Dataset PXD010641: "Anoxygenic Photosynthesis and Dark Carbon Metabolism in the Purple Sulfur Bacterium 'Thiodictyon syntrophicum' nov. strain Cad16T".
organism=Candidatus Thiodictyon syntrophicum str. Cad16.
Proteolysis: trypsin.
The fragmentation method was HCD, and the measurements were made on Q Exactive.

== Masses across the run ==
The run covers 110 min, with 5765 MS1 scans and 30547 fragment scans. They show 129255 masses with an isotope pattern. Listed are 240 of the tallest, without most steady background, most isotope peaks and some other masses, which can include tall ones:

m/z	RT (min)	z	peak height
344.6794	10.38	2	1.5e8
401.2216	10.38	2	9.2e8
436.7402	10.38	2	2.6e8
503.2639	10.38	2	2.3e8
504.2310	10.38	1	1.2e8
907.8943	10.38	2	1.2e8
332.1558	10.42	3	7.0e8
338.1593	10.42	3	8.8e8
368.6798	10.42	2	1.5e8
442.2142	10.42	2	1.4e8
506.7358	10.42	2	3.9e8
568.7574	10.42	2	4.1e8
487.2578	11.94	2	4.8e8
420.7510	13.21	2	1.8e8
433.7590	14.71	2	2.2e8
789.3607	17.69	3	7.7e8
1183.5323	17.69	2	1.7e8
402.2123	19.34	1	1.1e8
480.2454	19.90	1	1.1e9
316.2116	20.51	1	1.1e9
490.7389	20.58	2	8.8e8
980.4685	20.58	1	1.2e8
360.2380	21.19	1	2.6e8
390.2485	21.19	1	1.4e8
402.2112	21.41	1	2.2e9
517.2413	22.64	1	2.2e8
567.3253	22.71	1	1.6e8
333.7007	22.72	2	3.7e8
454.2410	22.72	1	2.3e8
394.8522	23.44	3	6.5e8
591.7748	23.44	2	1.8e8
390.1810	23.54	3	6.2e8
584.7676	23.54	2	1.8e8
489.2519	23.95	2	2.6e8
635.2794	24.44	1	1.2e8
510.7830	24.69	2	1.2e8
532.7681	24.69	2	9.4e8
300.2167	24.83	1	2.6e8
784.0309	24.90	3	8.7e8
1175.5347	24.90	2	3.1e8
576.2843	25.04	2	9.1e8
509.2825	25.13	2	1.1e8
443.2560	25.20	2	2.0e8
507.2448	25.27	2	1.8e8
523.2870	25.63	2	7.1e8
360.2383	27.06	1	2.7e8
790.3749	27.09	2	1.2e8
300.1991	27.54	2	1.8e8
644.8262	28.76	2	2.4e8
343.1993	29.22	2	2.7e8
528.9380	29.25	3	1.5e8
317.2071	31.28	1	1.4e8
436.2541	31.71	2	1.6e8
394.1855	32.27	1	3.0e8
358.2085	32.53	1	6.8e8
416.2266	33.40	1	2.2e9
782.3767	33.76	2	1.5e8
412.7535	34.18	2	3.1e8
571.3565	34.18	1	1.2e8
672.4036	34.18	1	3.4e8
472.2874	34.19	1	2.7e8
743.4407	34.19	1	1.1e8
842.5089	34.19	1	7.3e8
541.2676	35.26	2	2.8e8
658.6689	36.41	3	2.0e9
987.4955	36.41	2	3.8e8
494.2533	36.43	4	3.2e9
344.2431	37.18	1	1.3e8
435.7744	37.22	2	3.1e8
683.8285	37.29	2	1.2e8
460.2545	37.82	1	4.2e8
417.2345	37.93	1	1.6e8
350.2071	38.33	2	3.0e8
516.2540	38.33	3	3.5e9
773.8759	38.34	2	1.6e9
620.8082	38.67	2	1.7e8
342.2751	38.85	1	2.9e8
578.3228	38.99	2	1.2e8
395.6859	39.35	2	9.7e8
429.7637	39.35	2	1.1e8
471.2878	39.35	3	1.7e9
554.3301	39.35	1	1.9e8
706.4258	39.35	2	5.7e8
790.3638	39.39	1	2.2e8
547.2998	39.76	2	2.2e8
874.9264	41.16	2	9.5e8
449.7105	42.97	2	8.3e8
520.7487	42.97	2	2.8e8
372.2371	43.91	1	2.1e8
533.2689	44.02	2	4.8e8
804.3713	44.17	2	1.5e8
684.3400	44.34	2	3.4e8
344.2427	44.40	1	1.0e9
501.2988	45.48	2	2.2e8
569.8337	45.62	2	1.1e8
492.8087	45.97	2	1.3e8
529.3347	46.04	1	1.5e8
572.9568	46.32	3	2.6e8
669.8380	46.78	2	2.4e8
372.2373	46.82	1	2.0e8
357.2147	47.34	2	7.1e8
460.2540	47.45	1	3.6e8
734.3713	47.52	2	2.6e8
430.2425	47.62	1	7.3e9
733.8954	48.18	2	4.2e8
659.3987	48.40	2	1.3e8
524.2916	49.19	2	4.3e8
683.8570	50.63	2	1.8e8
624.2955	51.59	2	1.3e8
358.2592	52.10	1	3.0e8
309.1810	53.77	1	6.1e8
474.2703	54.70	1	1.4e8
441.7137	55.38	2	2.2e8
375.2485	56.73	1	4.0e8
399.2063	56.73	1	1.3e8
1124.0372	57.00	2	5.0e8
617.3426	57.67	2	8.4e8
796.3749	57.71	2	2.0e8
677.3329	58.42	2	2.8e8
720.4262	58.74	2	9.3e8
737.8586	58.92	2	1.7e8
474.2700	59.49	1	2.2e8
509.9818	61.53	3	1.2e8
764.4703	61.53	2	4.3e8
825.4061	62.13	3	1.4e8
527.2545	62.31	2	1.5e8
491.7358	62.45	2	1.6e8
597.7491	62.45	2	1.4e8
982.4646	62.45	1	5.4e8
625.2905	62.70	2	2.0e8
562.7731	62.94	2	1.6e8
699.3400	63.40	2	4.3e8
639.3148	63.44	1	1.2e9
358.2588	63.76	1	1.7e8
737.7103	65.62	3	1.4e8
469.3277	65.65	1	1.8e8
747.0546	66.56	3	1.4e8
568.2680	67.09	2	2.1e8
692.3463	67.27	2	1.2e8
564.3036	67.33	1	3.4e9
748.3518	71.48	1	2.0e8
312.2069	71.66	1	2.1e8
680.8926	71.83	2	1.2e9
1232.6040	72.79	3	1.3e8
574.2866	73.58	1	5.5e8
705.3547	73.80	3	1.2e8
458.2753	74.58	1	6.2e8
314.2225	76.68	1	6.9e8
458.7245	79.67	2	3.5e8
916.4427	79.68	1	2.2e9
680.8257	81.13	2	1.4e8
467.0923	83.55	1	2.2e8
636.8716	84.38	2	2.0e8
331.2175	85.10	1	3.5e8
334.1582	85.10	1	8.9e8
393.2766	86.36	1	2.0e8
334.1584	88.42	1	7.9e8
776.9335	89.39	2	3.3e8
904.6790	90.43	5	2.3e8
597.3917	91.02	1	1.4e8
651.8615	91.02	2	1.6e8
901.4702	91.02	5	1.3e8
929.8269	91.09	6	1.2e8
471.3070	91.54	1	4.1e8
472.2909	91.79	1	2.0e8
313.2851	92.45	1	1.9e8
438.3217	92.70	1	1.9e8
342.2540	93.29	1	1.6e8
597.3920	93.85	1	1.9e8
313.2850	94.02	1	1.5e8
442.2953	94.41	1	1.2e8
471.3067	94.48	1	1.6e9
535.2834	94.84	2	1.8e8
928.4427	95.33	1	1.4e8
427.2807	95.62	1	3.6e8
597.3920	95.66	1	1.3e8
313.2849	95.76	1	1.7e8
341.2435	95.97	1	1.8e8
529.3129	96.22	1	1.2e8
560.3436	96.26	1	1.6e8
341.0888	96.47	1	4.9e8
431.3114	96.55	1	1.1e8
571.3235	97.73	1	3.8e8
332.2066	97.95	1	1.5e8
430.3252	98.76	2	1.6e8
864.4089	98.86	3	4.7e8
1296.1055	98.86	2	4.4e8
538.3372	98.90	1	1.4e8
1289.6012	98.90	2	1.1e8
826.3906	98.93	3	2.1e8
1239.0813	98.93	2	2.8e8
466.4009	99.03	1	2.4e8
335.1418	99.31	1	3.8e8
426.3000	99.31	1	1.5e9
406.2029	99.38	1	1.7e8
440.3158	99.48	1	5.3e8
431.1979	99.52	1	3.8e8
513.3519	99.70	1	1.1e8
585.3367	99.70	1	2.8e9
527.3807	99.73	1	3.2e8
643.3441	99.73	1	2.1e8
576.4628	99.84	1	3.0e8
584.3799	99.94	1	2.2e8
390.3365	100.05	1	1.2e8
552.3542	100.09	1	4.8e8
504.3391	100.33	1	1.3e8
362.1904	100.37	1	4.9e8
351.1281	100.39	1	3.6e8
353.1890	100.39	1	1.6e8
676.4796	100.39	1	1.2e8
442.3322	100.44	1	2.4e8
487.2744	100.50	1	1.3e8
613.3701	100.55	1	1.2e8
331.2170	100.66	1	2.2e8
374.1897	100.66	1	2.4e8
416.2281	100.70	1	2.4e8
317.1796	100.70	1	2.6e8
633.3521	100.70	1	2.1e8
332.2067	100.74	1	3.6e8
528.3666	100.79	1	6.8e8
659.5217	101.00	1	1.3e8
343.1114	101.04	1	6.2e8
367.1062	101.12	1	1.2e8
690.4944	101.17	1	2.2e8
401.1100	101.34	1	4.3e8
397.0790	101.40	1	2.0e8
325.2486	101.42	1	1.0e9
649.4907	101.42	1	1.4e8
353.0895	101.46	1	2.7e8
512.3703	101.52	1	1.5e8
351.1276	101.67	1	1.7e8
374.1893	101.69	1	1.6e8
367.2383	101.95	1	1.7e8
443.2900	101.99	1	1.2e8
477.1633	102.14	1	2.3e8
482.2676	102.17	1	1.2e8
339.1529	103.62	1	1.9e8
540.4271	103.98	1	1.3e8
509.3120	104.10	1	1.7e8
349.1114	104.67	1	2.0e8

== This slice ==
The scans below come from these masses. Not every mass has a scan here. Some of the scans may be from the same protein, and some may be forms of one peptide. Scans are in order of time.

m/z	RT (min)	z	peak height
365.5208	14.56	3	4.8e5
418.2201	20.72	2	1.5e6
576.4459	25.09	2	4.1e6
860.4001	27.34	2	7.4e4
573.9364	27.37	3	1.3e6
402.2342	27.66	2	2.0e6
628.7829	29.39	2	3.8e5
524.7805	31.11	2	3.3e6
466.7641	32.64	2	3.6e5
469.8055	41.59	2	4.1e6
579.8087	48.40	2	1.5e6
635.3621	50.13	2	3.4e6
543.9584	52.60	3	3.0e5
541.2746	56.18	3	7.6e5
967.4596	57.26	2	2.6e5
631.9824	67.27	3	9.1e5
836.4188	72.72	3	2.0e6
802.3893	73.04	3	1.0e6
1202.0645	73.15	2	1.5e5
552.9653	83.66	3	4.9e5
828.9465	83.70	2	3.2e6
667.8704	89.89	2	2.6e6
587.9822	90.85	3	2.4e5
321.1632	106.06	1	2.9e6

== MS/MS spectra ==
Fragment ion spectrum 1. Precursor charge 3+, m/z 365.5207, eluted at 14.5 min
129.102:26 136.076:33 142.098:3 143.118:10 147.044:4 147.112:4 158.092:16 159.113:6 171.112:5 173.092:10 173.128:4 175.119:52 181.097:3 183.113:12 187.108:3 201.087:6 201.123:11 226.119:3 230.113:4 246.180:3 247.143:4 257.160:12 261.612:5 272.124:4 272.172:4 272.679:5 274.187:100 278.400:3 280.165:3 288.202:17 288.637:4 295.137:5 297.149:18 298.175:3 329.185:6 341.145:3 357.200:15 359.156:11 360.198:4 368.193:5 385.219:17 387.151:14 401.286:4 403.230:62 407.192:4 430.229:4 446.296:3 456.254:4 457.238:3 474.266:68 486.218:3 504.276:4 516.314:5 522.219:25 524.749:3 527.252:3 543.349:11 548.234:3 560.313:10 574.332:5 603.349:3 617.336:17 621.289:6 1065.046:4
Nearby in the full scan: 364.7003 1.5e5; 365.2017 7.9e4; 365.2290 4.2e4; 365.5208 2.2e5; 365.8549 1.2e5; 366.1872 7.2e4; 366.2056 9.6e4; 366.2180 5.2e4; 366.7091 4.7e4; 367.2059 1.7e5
Marked peaks:
136.076,Y immonium
143.118,int VA-CO
158.092,y1-NH3
171.112,int VA
173.092,int AE-CO
175.119,y1
201.087,int AE
257.160,y2-NH3
261.612,b4++
274.187,y2
359.156,int KDD
385.219,y3-H2O
403.230,y3
407.192,b3
456.254,y4-H2O
457.238,y4-NH3
474.266,y4
522.219,b4
621.289,b5
First choice: YKDDVAEVR (prob. 0.98)

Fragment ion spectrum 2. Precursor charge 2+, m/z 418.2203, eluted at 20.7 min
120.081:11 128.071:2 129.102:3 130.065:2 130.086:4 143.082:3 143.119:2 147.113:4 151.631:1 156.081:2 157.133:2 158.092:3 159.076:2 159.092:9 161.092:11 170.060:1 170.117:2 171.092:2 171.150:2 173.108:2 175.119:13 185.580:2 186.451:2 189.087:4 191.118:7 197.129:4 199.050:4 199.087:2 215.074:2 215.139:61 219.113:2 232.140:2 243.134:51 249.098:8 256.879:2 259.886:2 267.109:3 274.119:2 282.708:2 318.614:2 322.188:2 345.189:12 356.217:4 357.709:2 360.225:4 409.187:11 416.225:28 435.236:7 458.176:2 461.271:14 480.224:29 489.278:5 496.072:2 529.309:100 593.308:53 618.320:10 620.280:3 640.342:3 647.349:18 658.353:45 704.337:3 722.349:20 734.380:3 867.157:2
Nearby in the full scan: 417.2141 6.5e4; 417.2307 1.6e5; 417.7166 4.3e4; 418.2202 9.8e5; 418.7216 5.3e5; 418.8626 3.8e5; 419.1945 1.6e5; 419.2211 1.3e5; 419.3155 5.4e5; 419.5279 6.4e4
Marked peaks:
158.092,y1-NH3
175.119,y1
215.139,a2
243.134,b2
345.189,y3-CH4SO
356.217,b3
409.187,y3
416.225,y4-CH4SO
480.224,y4
529.309,y5-CH4SO
593.308,y5
658.353,y6-CH4SO
704.337,y6-H2O
722.349,y6
First choice: IELASM[+15.9949]R (prob. 0.99)

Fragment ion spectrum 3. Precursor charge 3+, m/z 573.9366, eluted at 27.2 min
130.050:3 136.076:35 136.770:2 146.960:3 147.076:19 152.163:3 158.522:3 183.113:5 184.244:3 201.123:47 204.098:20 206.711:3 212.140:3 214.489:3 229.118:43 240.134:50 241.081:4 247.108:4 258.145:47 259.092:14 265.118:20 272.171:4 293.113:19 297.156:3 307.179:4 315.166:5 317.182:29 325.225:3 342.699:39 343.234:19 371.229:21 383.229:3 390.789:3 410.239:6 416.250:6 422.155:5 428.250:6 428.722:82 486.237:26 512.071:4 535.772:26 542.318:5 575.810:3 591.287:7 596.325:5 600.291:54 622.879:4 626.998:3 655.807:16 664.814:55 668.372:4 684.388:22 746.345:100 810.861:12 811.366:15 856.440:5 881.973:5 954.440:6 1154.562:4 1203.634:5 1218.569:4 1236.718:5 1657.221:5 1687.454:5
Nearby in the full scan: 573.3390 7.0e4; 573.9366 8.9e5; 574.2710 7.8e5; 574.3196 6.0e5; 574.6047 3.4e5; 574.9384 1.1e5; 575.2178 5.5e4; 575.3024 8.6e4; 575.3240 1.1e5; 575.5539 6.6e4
Marked peaks:
136.076,Y immonium
201.123,a2
229.118,b2
241.081,int EE-H2O
259.092,int EE
265.118,int EY-CO
272.171,y2
293.113,int EY
307.179,y6++
342.699,y7++
422.155,int EYE
428.722,y9++
486.237,y10++
535.772,y11++
542.318,y5
591.287,y12-H2O++
596.325,y6-NH3
600.291,y12++
655.807,y13-H2O++
664.814,y13++
684.388,y7
746.345,y14++
810.861,y15++
811.366,y15++ M+1
856.440,y9
954.440,y10-NH3
First choice: VEYEEVDGDAAGGRPR (prob. 0.99)

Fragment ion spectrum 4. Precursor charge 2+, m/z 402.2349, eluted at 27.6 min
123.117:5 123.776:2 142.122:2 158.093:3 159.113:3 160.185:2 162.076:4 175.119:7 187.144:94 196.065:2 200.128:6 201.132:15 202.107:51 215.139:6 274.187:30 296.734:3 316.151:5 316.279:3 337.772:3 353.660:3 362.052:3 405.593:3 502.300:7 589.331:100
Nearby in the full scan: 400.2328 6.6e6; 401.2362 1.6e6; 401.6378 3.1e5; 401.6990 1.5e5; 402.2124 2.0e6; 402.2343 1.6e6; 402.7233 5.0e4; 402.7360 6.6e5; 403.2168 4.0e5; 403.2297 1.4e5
Marked peaks:
158.093,y1-NH3
175.119,y1
187.144,a2
215.139,b2
274.187,y2
316.151,int SVE
502.300,y4
589.331,y5
First choice: TISVEVR (prob. 0.95)

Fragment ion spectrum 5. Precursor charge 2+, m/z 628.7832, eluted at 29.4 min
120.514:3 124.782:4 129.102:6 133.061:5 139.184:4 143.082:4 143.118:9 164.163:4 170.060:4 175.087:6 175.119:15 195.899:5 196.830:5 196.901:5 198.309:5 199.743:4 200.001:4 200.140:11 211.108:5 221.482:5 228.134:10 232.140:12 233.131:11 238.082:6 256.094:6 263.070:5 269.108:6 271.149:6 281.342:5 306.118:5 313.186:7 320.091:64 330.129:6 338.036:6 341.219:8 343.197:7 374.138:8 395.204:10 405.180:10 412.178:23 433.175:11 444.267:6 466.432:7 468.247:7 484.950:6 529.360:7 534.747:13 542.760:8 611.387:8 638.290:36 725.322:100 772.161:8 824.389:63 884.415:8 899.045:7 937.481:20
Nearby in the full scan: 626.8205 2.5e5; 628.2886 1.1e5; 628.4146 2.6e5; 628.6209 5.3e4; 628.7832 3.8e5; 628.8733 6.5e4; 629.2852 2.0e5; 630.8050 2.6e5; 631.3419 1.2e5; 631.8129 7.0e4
Marked peaks:
175.119,y1
232.140,y2
256.094,b3-CH4SO
263.070,int DM[+15.9949]
320.091,b3
395.204,y3
405.180,a4
433.175,b4
468.247,b5-CH4SO
542.760,y10++
638.290,y6
725.322,y7
824.389,y8
937.481,y9
First choice: GDM[+15.9949]IVSGGEYGR (prob. 0.99)

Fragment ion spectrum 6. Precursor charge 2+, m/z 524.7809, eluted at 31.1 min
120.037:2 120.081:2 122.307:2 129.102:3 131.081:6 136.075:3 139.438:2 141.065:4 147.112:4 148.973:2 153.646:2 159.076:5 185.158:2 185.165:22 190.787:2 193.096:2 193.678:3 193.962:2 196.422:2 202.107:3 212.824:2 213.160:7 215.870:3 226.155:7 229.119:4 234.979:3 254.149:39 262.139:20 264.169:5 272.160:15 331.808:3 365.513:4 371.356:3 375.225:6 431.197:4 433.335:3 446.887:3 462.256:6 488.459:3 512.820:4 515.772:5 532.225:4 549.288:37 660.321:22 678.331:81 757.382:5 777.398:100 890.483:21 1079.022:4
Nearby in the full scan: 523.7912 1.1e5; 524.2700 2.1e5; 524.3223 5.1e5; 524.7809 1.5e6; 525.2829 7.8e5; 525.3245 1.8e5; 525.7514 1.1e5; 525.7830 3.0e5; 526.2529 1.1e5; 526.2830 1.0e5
Marked peaks:
129.102,y1-H2O
131.081,a2
141.065,b2-H2O
147.112,y1
159.076,b2
185.165,int IV-CO
213.160,int IV
229.119,int VE
254.149,b3-H2O
262.139,y2
272.160,b3
375.225,y3
462.256,y4
515.772,p-H2O++
549.288,y5
660.321,y6-H2O
678.331,y6
777.398,y7
890.483,y8
First choice: GTIVESSLDK (prob. 0.99)

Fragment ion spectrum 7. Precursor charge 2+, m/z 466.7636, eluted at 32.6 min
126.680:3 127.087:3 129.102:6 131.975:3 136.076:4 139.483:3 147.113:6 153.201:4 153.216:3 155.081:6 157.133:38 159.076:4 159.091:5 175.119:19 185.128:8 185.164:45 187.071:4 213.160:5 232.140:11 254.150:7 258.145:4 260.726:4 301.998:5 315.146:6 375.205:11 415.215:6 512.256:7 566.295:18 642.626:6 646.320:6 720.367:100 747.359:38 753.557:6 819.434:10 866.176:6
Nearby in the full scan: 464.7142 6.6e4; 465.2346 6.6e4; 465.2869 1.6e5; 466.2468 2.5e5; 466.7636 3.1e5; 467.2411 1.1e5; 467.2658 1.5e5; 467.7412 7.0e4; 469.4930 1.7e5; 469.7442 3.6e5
Marked peaks:
127.087,int GP-CO
136.076,Y immonium
155.081,int GP
175.119,y1
185.164,a2
213.160,b2
254.150,int VGP
566.295,y4
646.320,y5-NH3
720.367,y6
819.434,y7
First choice: LVGPVYER (prob. 0.95)

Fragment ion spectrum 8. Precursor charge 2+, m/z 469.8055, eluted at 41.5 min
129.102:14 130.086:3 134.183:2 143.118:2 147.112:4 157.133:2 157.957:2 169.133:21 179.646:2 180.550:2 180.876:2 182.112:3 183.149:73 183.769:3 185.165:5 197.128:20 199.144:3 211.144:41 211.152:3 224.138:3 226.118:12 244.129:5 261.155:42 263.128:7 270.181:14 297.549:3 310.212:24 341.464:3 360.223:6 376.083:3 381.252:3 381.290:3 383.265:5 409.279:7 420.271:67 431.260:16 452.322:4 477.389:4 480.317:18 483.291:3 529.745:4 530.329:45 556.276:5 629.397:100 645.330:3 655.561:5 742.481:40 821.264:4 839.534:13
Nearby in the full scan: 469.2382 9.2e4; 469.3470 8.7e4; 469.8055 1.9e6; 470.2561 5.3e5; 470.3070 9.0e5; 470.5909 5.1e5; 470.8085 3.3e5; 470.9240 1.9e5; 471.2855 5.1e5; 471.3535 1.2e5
Marked peaks:
129.102,y1-H2O
130.086,y1-NH3
147.112,y1
169.133,a2
183.149,int PI-CO
197.128,b2
199.144,int VV
211.144,int PI
244.129,y2-NH3
261.155,y2
270.181,int VVA
310.212,b3
360.223,y3
383.265,int IVVA
409.279,b4
420.271,y8++
431.260,y4
480.317,int PIVVA
530.329,y5
629.397,y6
742.481,y7
839.534,y8
First choice: VPIVVAVNK (prob. 0.99)

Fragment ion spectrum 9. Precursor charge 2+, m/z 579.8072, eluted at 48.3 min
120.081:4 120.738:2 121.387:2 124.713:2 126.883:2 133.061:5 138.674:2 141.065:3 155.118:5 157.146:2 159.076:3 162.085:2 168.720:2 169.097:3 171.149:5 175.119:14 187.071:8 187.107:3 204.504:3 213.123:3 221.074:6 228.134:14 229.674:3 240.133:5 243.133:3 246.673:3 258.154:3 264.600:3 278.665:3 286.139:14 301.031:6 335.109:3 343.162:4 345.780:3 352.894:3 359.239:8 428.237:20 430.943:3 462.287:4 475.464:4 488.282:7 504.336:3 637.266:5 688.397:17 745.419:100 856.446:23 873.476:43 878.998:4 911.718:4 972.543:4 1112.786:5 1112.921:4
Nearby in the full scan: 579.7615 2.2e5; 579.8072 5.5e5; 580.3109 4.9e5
Marked peaks:
159.076,a2
175.119,y1
187.071,b2
228.134,int VQ
243.133,int LE
286.139,b3
343.162,int DVQ
359.239,y3
428.237,y8-H2O++
488.282,y4
688.397,y6
745.419,y7
856.446,y8-NH3
873.476,y8
972.543,y9
First choice: ADVQGSLEALR (prob. 0.99)

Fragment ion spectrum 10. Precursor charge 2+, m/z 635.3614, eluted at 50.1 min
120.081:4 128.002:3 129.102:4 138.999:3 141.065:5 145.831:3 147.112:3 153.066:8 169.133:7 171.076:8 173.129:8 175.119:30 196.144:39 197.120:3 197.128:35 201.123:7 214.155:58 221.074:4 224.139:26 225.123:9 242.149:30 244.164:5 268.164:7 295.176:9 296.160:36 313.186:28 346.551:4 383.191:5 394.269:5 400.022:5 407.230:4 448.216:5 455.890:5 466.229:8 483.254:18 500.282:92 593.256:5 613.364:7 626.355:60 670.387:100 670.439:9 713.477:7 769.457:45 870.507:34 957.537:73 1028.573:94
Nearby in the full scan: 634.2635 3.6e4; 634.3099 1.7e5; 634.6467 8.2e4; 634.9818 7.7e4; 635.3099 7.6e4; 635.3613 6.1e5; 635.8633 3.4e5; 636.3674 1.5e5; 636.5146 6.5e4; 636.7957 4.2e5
Marked peaks:
169.133,int PV-CO
173.129,int TV-CO
175.119,y1
197.128,int PV
201.123,int TV
214.155,a2
224.139,b2-H2O
225.123,b2-NH3
242.149,b2
268.164,int GIP
295.176,b3-H2O
296.160,b3-NH3
313.186,b3
383.191,b4-NH3
483.254,b5-H2O
500.282,y4
613.364,y5
626.355,p-H2O++
670.387,y6
769.457,y7
870.507,y8
957.537,y9
1028.573,y10
First choice: QLASTVGIPVER (prob. 0.99)

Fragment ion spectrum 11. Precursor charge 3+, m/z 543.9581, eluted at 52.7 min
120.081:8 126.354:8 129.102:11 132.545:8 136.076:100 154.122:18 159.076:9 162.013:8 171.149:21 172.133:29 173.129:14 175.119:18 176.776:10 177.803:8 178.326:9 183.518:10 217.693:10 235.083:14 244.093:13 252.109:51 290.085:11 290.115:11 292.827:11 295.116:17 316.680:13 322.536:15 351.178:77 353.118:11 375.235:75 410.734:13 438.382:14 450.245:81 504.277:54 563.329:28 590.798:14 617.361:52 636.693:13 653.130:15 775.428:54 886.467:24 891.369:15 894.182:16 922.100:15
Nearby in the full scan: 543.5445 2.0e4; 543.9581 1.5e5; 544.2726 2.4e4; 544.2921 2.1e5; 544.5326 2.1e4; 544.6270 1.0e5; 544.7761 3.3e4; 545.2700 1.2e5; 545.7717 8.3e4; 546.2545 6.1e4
Marked peaks:
136.076,Y immonium
159.076,int GT
175.119,y1
235.083,b2-NH3
252.109,b2
351.178,b3
375.235,y3
450.245,b4
504.277,y4
563.329,b5
617.361,y5
775.428,y7
886.467,y8-H2O
First choice: NHVVIYEGTLESLR (prob. 0.99)

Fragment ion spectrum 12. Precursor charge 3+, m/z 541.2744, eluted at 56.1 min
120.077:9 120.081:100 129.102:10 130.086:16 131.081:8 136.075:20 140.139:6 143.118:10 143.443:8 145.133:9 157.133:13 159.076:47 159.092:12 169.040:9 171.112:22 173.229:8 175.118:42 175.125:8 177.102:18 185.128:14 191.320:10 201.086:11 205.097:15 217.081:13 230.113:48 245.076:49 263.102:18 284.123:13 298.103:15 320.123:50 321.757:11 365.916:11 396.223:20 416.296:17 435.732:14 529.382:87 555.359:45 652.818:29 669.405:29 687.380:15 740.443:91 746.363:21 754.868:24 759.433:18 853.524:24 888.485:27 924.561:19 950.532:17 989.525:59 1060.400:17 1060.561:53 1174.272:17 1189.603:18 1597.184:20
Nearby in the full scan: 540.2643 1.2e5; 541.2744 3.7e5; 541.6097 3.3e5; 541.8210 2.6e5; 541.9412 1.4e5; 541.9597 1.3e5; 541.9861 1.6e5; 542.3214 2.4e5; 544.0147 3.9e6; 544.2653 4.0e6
Marked peaks:
120.081,F immonium
129.102,y1-H2O
130.086,y1-NH3
143.118,a2
171.112,b2
320.123,int GFD
416.296,y3
435.732,y7-H2O++
529.382,y4
652.818,y11++
754.868,y13++
759.433,y6
888.485,y7
989.525,y8
1060.561,y9
1189.603,y10
First choice: IGFDEATEDDIRIK (prob. 0.99)

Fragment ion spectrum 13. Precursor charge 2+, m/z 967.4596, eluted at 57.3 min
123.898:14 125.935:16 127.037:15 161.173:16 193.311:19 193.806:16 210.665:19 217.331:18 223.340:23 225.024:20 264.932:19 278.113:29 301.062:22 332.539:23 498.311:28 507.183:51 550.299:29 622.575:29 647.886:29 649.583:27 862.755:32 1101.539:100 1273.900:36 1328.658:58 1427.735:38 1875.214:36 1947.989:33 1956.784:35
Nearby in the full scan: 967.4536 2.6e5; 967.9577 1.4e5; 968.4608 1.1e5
Marked peaks:
278.113,b2
507.183,b4
550.299,y4
1101.539,y9
1328.658,y11
1427.735,y12
First choice: NYNDVQVGDHIEVFER (prob. 0.90)

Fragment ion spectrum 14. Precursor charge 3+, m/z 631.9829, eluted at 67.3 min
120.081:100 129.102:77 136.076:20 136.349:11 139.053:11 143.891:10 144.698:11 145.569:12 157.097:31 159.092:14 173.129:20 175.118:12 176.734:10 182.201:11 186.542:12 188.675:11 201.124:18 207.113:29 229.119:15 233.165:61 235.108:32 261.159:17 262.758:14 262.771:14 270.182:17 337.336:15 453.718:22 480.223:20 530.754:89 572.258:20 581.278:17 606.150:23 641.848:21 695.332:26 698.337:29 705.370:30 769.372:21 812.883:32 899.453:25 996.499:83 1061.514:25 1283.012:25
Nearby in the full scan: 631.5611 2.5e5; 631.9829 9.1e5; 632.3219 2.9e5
Marked peaks:
120.081,F immonium
129.102,a2
157.097,b2
173.129,int IS-CO
175.118,y1
201.124,int IS
207.113,int SF-CO
229.119,int LD
233.165,int FL-CO
235.108,int SF
261.159,int FL
270.182,b3
453.718,y8++
480.223,y4
530.754,y10++
581.278,y11++
695.332,y13++
698.337,y6
705.370,y7-CH4SO
769.372,y7
899.453,y9-CH4SO
996.499,y10-CH4SO
First choice: GVISFLDTPGHAAFSAM[+15.9949]R as its M+1 isotope (prob. 0.99)

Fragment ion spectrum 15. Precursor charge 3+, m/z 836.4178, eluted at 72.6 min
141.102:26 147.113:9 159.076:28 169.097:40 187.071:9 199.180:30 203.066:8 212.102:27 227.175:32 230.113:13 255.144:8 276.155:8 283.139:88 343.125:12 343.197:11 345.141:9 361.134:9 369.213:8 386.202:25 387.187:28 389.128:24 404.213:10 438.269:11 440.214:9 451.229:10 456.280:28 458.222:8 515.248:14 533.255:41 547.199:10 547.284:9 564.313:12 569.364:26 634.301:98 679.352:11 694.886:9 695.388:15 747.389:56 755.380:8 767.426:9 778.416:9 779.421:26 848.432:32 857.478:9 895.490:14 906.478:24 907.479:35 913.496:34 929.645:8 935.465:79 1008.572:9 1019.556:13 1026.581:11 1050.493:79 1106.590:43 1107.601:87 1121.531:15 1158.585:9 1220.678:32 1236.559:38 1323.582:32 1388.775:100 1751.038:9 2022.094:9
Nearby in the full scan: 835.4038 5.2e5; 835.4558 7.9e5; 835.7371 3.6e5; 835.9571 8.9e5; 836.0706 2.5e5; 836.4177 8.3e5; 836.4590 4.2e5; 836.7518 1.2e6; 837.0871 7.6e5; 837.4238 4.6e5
Marked peaks:
147.113,y1
159.076,int SA
187.071,int DA
199.180,a2
203.066,int SD
212.102,int TQ-H2O
227.175,b2
230.113,int TQ
276.155,y2
343.197,int LTQ
345.141,int SEAG
361.134,int SASD
386.202,y3-H2O
387.187,y3-NH3
389.128,int SDAD
404.213,y3
438.269,b4-H2O
456.280,b4
458.222,int QLSE
515.248,y4-H2O
533.255,y4
569.364,b5
634.301,y5
747.389,y6
767.426,b7-H2O
848.432,y7
895.490,b9-H2O
913.496,b9
935.465,y8
1008.572,b10-H2O
1026.581,b10
1050.493,y9
1121.531,y10
1236.559,y11
1323.582,y12
First choice: LLTQLSEAGISASDADSTLTEQEK (prob. 0.99)

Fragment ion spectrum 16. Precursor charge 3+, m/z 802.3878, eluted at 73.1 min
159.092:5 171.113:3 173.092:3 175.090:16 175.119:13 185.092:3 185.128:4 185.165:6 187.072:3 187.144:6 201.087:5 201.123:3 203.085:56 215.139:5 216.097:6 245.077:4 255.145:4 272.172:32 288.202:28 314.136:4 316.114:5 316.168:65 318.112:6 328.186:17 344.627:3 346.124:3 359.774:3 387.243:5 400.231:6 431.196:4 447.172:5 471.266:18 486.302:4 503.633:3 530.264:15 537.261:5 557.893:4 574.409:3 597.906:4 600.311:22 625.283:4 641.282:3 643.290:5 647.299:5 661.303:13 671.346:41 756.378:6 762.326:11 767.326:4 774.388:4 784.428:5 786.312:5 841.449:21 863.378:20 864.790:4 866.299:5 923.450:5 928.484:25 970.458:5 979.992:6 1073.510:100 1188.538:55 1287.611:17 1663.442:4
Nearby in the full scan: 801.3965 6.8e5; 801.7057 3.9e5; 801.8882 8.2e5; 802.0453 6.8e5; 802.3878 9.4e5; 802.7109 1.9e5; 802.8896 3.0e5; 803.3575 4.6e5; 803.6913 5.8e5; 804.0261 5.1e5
Marked peaks:
175.119,y1
185.092,b2-H2O
255.145,y2-NH3
272.172,y2
314.136,b3-H2O
316.114,int EAD
346.124,int TED
400.231,y3
447.172,b4
471.266,y4
600.311,y5
643.290,b6-H2O
661.303,b6
671.346,y6
756.378,b7-H2O
774.388,b7
784.428,y7
841.449,y8
928.484,y9
970.458,y18-NH3++
First choice: TTEDTLIEEADEQSGLAEAQPR as its M+2 isotope (prob. 0.90)

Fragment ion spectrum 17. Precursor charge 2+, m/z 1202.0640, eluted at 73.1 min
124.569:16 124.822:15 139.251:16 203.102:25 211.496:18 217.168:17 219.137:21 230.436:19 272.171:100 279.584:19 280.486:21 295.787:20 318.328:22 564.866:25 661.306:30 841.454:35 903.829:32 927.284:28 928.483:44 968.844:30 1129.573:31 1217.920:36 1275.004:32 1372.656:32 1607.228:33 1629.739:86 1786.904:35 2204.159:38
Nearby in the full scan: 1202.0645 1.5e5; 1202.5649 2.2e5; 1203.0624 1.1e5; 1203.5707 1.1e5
Marked peaks:
203.102,b2
272.171,y2
661.306,b6
841.454,y8
928.483,y9
1629.739,y15
First choice: TTEDTLIEEADEQSGLAEAQPR (prob. 0.90)

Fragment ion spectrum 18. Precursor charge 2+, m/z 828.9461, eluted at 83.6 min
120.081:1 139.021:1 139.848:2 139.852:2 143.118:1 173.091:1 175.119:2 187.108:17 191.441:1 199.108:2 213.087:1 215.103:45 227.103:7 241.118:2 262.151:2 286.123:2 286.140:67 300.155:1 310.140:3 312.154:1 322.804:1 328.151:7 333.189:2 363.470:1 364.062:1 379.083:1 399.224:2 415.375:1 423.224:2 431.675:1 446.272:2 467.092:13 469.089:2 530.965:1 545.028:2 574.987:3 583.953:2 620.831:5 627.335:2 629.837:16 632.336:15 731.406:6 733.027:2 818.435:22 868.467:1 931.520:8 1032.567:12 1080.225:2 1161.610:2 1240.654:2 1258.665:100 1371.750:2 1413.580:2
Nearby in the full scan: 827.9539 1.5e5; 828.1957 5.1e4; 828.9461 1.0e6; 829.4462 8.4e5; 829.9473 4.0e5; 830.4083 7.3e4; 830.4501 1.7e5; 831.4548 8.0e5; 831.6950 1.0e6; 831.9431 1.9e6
Marked peaks:
175.119,y1
187.108,a2
199.108,int PE-CO
215.103,b2
227.103,int PE
262.151,y2
286.140,b3
300.155,int GEL
310.140,int PET-H2O
328.151,int PET
333.189,y3
399.224,b4
446.272,y4
620.831,y12-H2O++
627.335,int PETISV
629.837,y12++
632.336,y6
731.406,y7
818.435,y8
931.520,y9
1032.567,y10
1161.610,y11
1240.654,y12-H2O
1258.665,y12
1371.750,y13
First choice: DVALPETISVGELASR (prob. 0.99)

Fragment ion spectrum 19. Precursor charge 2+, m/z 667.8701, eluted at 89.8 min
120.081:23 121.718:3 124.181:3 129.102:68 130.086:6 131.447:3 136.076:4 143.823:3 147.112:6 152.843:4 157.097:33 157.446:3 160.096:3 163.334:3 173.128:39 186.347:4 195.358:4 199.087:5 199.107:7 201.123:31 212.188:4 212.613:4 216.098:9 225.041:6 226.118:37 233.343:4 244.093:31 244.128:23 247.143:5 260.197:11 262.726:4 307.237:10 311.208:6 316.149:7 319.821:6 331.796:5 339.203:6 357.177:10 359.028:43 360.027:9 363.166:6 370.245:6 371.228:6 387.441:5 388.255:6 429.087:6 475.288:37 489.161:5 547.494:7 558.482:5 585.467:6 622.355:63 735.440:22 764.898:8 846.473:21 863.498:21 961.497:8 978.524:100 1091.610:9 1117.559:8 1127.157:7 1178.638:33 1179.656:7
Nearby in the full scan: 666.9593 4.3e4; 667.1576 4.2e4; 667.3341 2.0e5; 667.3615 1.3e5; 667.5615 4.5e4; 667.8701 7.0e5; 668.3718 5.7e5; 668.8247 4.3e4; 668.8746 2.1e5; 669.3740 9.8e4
Marked peaks:
120.081,F immonium
129.102,a2
130.086,y1-NH3
147.112,y1
157.097,b2
173.128,int SL-CO
201.123,int SL
216.098,int SQ
226.118,b3-H2O
244.093,int DQ
244.128,b3
260.197,y2
316.149,int SLD
339.203,b4-H2O
357.177,int LDQ
363.166,int FSQ
370.245,y3-H2O
371.228,y3-NH3
388.255,y3
475.288,y4
622.355,y5
735.440,y6
846.473,y7-NH3
863.498,y7
961.497,y8-NH3
978.524,y8
1091.610,y9
1178.638,y10
First choice: GVSLDQIFSQLK (prob. 0.99)

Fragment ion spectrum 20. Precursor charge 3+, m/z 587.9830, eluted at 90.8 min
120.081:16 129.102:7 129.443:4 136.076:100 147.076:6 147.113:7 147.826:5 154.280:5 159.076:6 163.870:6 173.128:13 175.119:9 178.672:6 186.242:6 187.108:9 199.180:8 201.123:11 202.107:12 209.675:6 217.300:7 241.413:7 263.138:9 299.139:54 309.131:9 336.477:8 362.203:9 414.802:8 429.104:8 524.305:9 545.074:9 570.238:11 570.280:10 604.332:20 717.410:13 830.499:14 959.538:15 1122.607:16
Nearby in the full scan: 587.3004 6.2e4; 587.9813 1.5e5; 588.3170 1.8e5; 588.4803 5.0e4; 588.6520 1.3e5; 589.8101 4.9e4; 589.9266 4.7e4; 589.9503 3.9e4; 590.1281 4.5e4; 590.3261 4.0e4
Marked peaks:
129.102,y1-H2O
136.076,Y immonium
147.113,y1
173.128,int SI-CO
201.123,int SI
299.139,a2
604.332,y5
717.410,y6
830.499,y7
959.538,y8
1122.607,y9
First choice: YYSIIYELIDDVKK (prob. 0.90)

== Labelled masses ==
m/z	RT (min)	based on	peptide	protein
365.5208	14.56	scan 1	YKDDVAEVR	infB
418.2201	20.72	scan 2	IELASM[+15.9949]R	infB
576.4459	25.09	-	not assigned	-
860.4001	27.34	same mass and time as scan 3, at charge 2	VEYEEVDGDAAGGRPR	infB
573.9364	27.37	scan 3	VEYEEVDGDAAGGRPR	infB
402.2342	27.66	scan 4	TISVEVR	infB
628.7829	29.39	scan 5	GDM[+15.9949]IVSGGEYGR	infB
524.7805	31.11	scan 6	GTIVESSLDK	infB
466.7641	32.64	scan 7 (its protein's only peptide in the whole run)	LVGPVYER	UDP-N-acetylglucosamine 2-epimerase (non-hydrolyzing) (A0A2K8UHH4) (rests on one peptide)
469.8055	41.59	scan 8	VPIVVAVNK	infB
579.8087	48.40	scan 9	ADVQGSLEALR	infB
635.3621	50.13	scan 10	QLASTVGIPVER	infB
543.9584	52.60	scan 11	NHVVIYEGTLESLR	infB
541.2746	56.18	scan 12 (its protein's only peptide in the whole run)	IGFDEATEDDIRIK	Iron-sulfur cluster assembly accessory protein (A0A2K8UCY3) (rests on one peptide)
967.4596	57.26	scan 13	NYNDVQVGDHIEVFER	infB
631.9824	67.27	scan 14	GVISFLDTPGHAAFSAM[+15.9949]R as its M+1 isotope	infB
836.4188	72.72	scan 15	LLTQLSEAGISASDADSTLTEQEK	infB
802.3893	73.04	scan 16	TTEDTLIEEADEQSGLAEAQPR as its M+2 isotope	infB
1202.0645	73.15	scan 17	TTEDTLIEEADEQSGLAEAQPR	infB
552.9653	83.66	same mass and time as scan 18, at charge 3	DVALPETISVGELASR	infB
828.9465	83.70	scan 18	DVALPETISVGELASR	infB
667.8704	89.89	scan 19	GVSLDQIFSQLK	infB
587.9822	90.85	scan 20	YYSIIYELIDDVKK	infB
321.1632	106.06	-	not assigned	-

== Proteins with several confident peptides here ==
- Scans 1, 2, 3, 4, 5, 6, 8, 9, 10, 11, 13, 14, 15, 16, 17, 18, 19 and 20: 17 peptides of Translation initiation factor IF-2 (infB, A0A2K8U6V3, Candidatus Thiodictyon). These scans cover residues 8-43, 106-112, 193-199, 341-356, 382-397, 445-466, 514-531, 567-575, 643-652, 670-681, 747-758, 771-781, 843-856, 909-922, 924-932 and 943-958 of its 965 residues.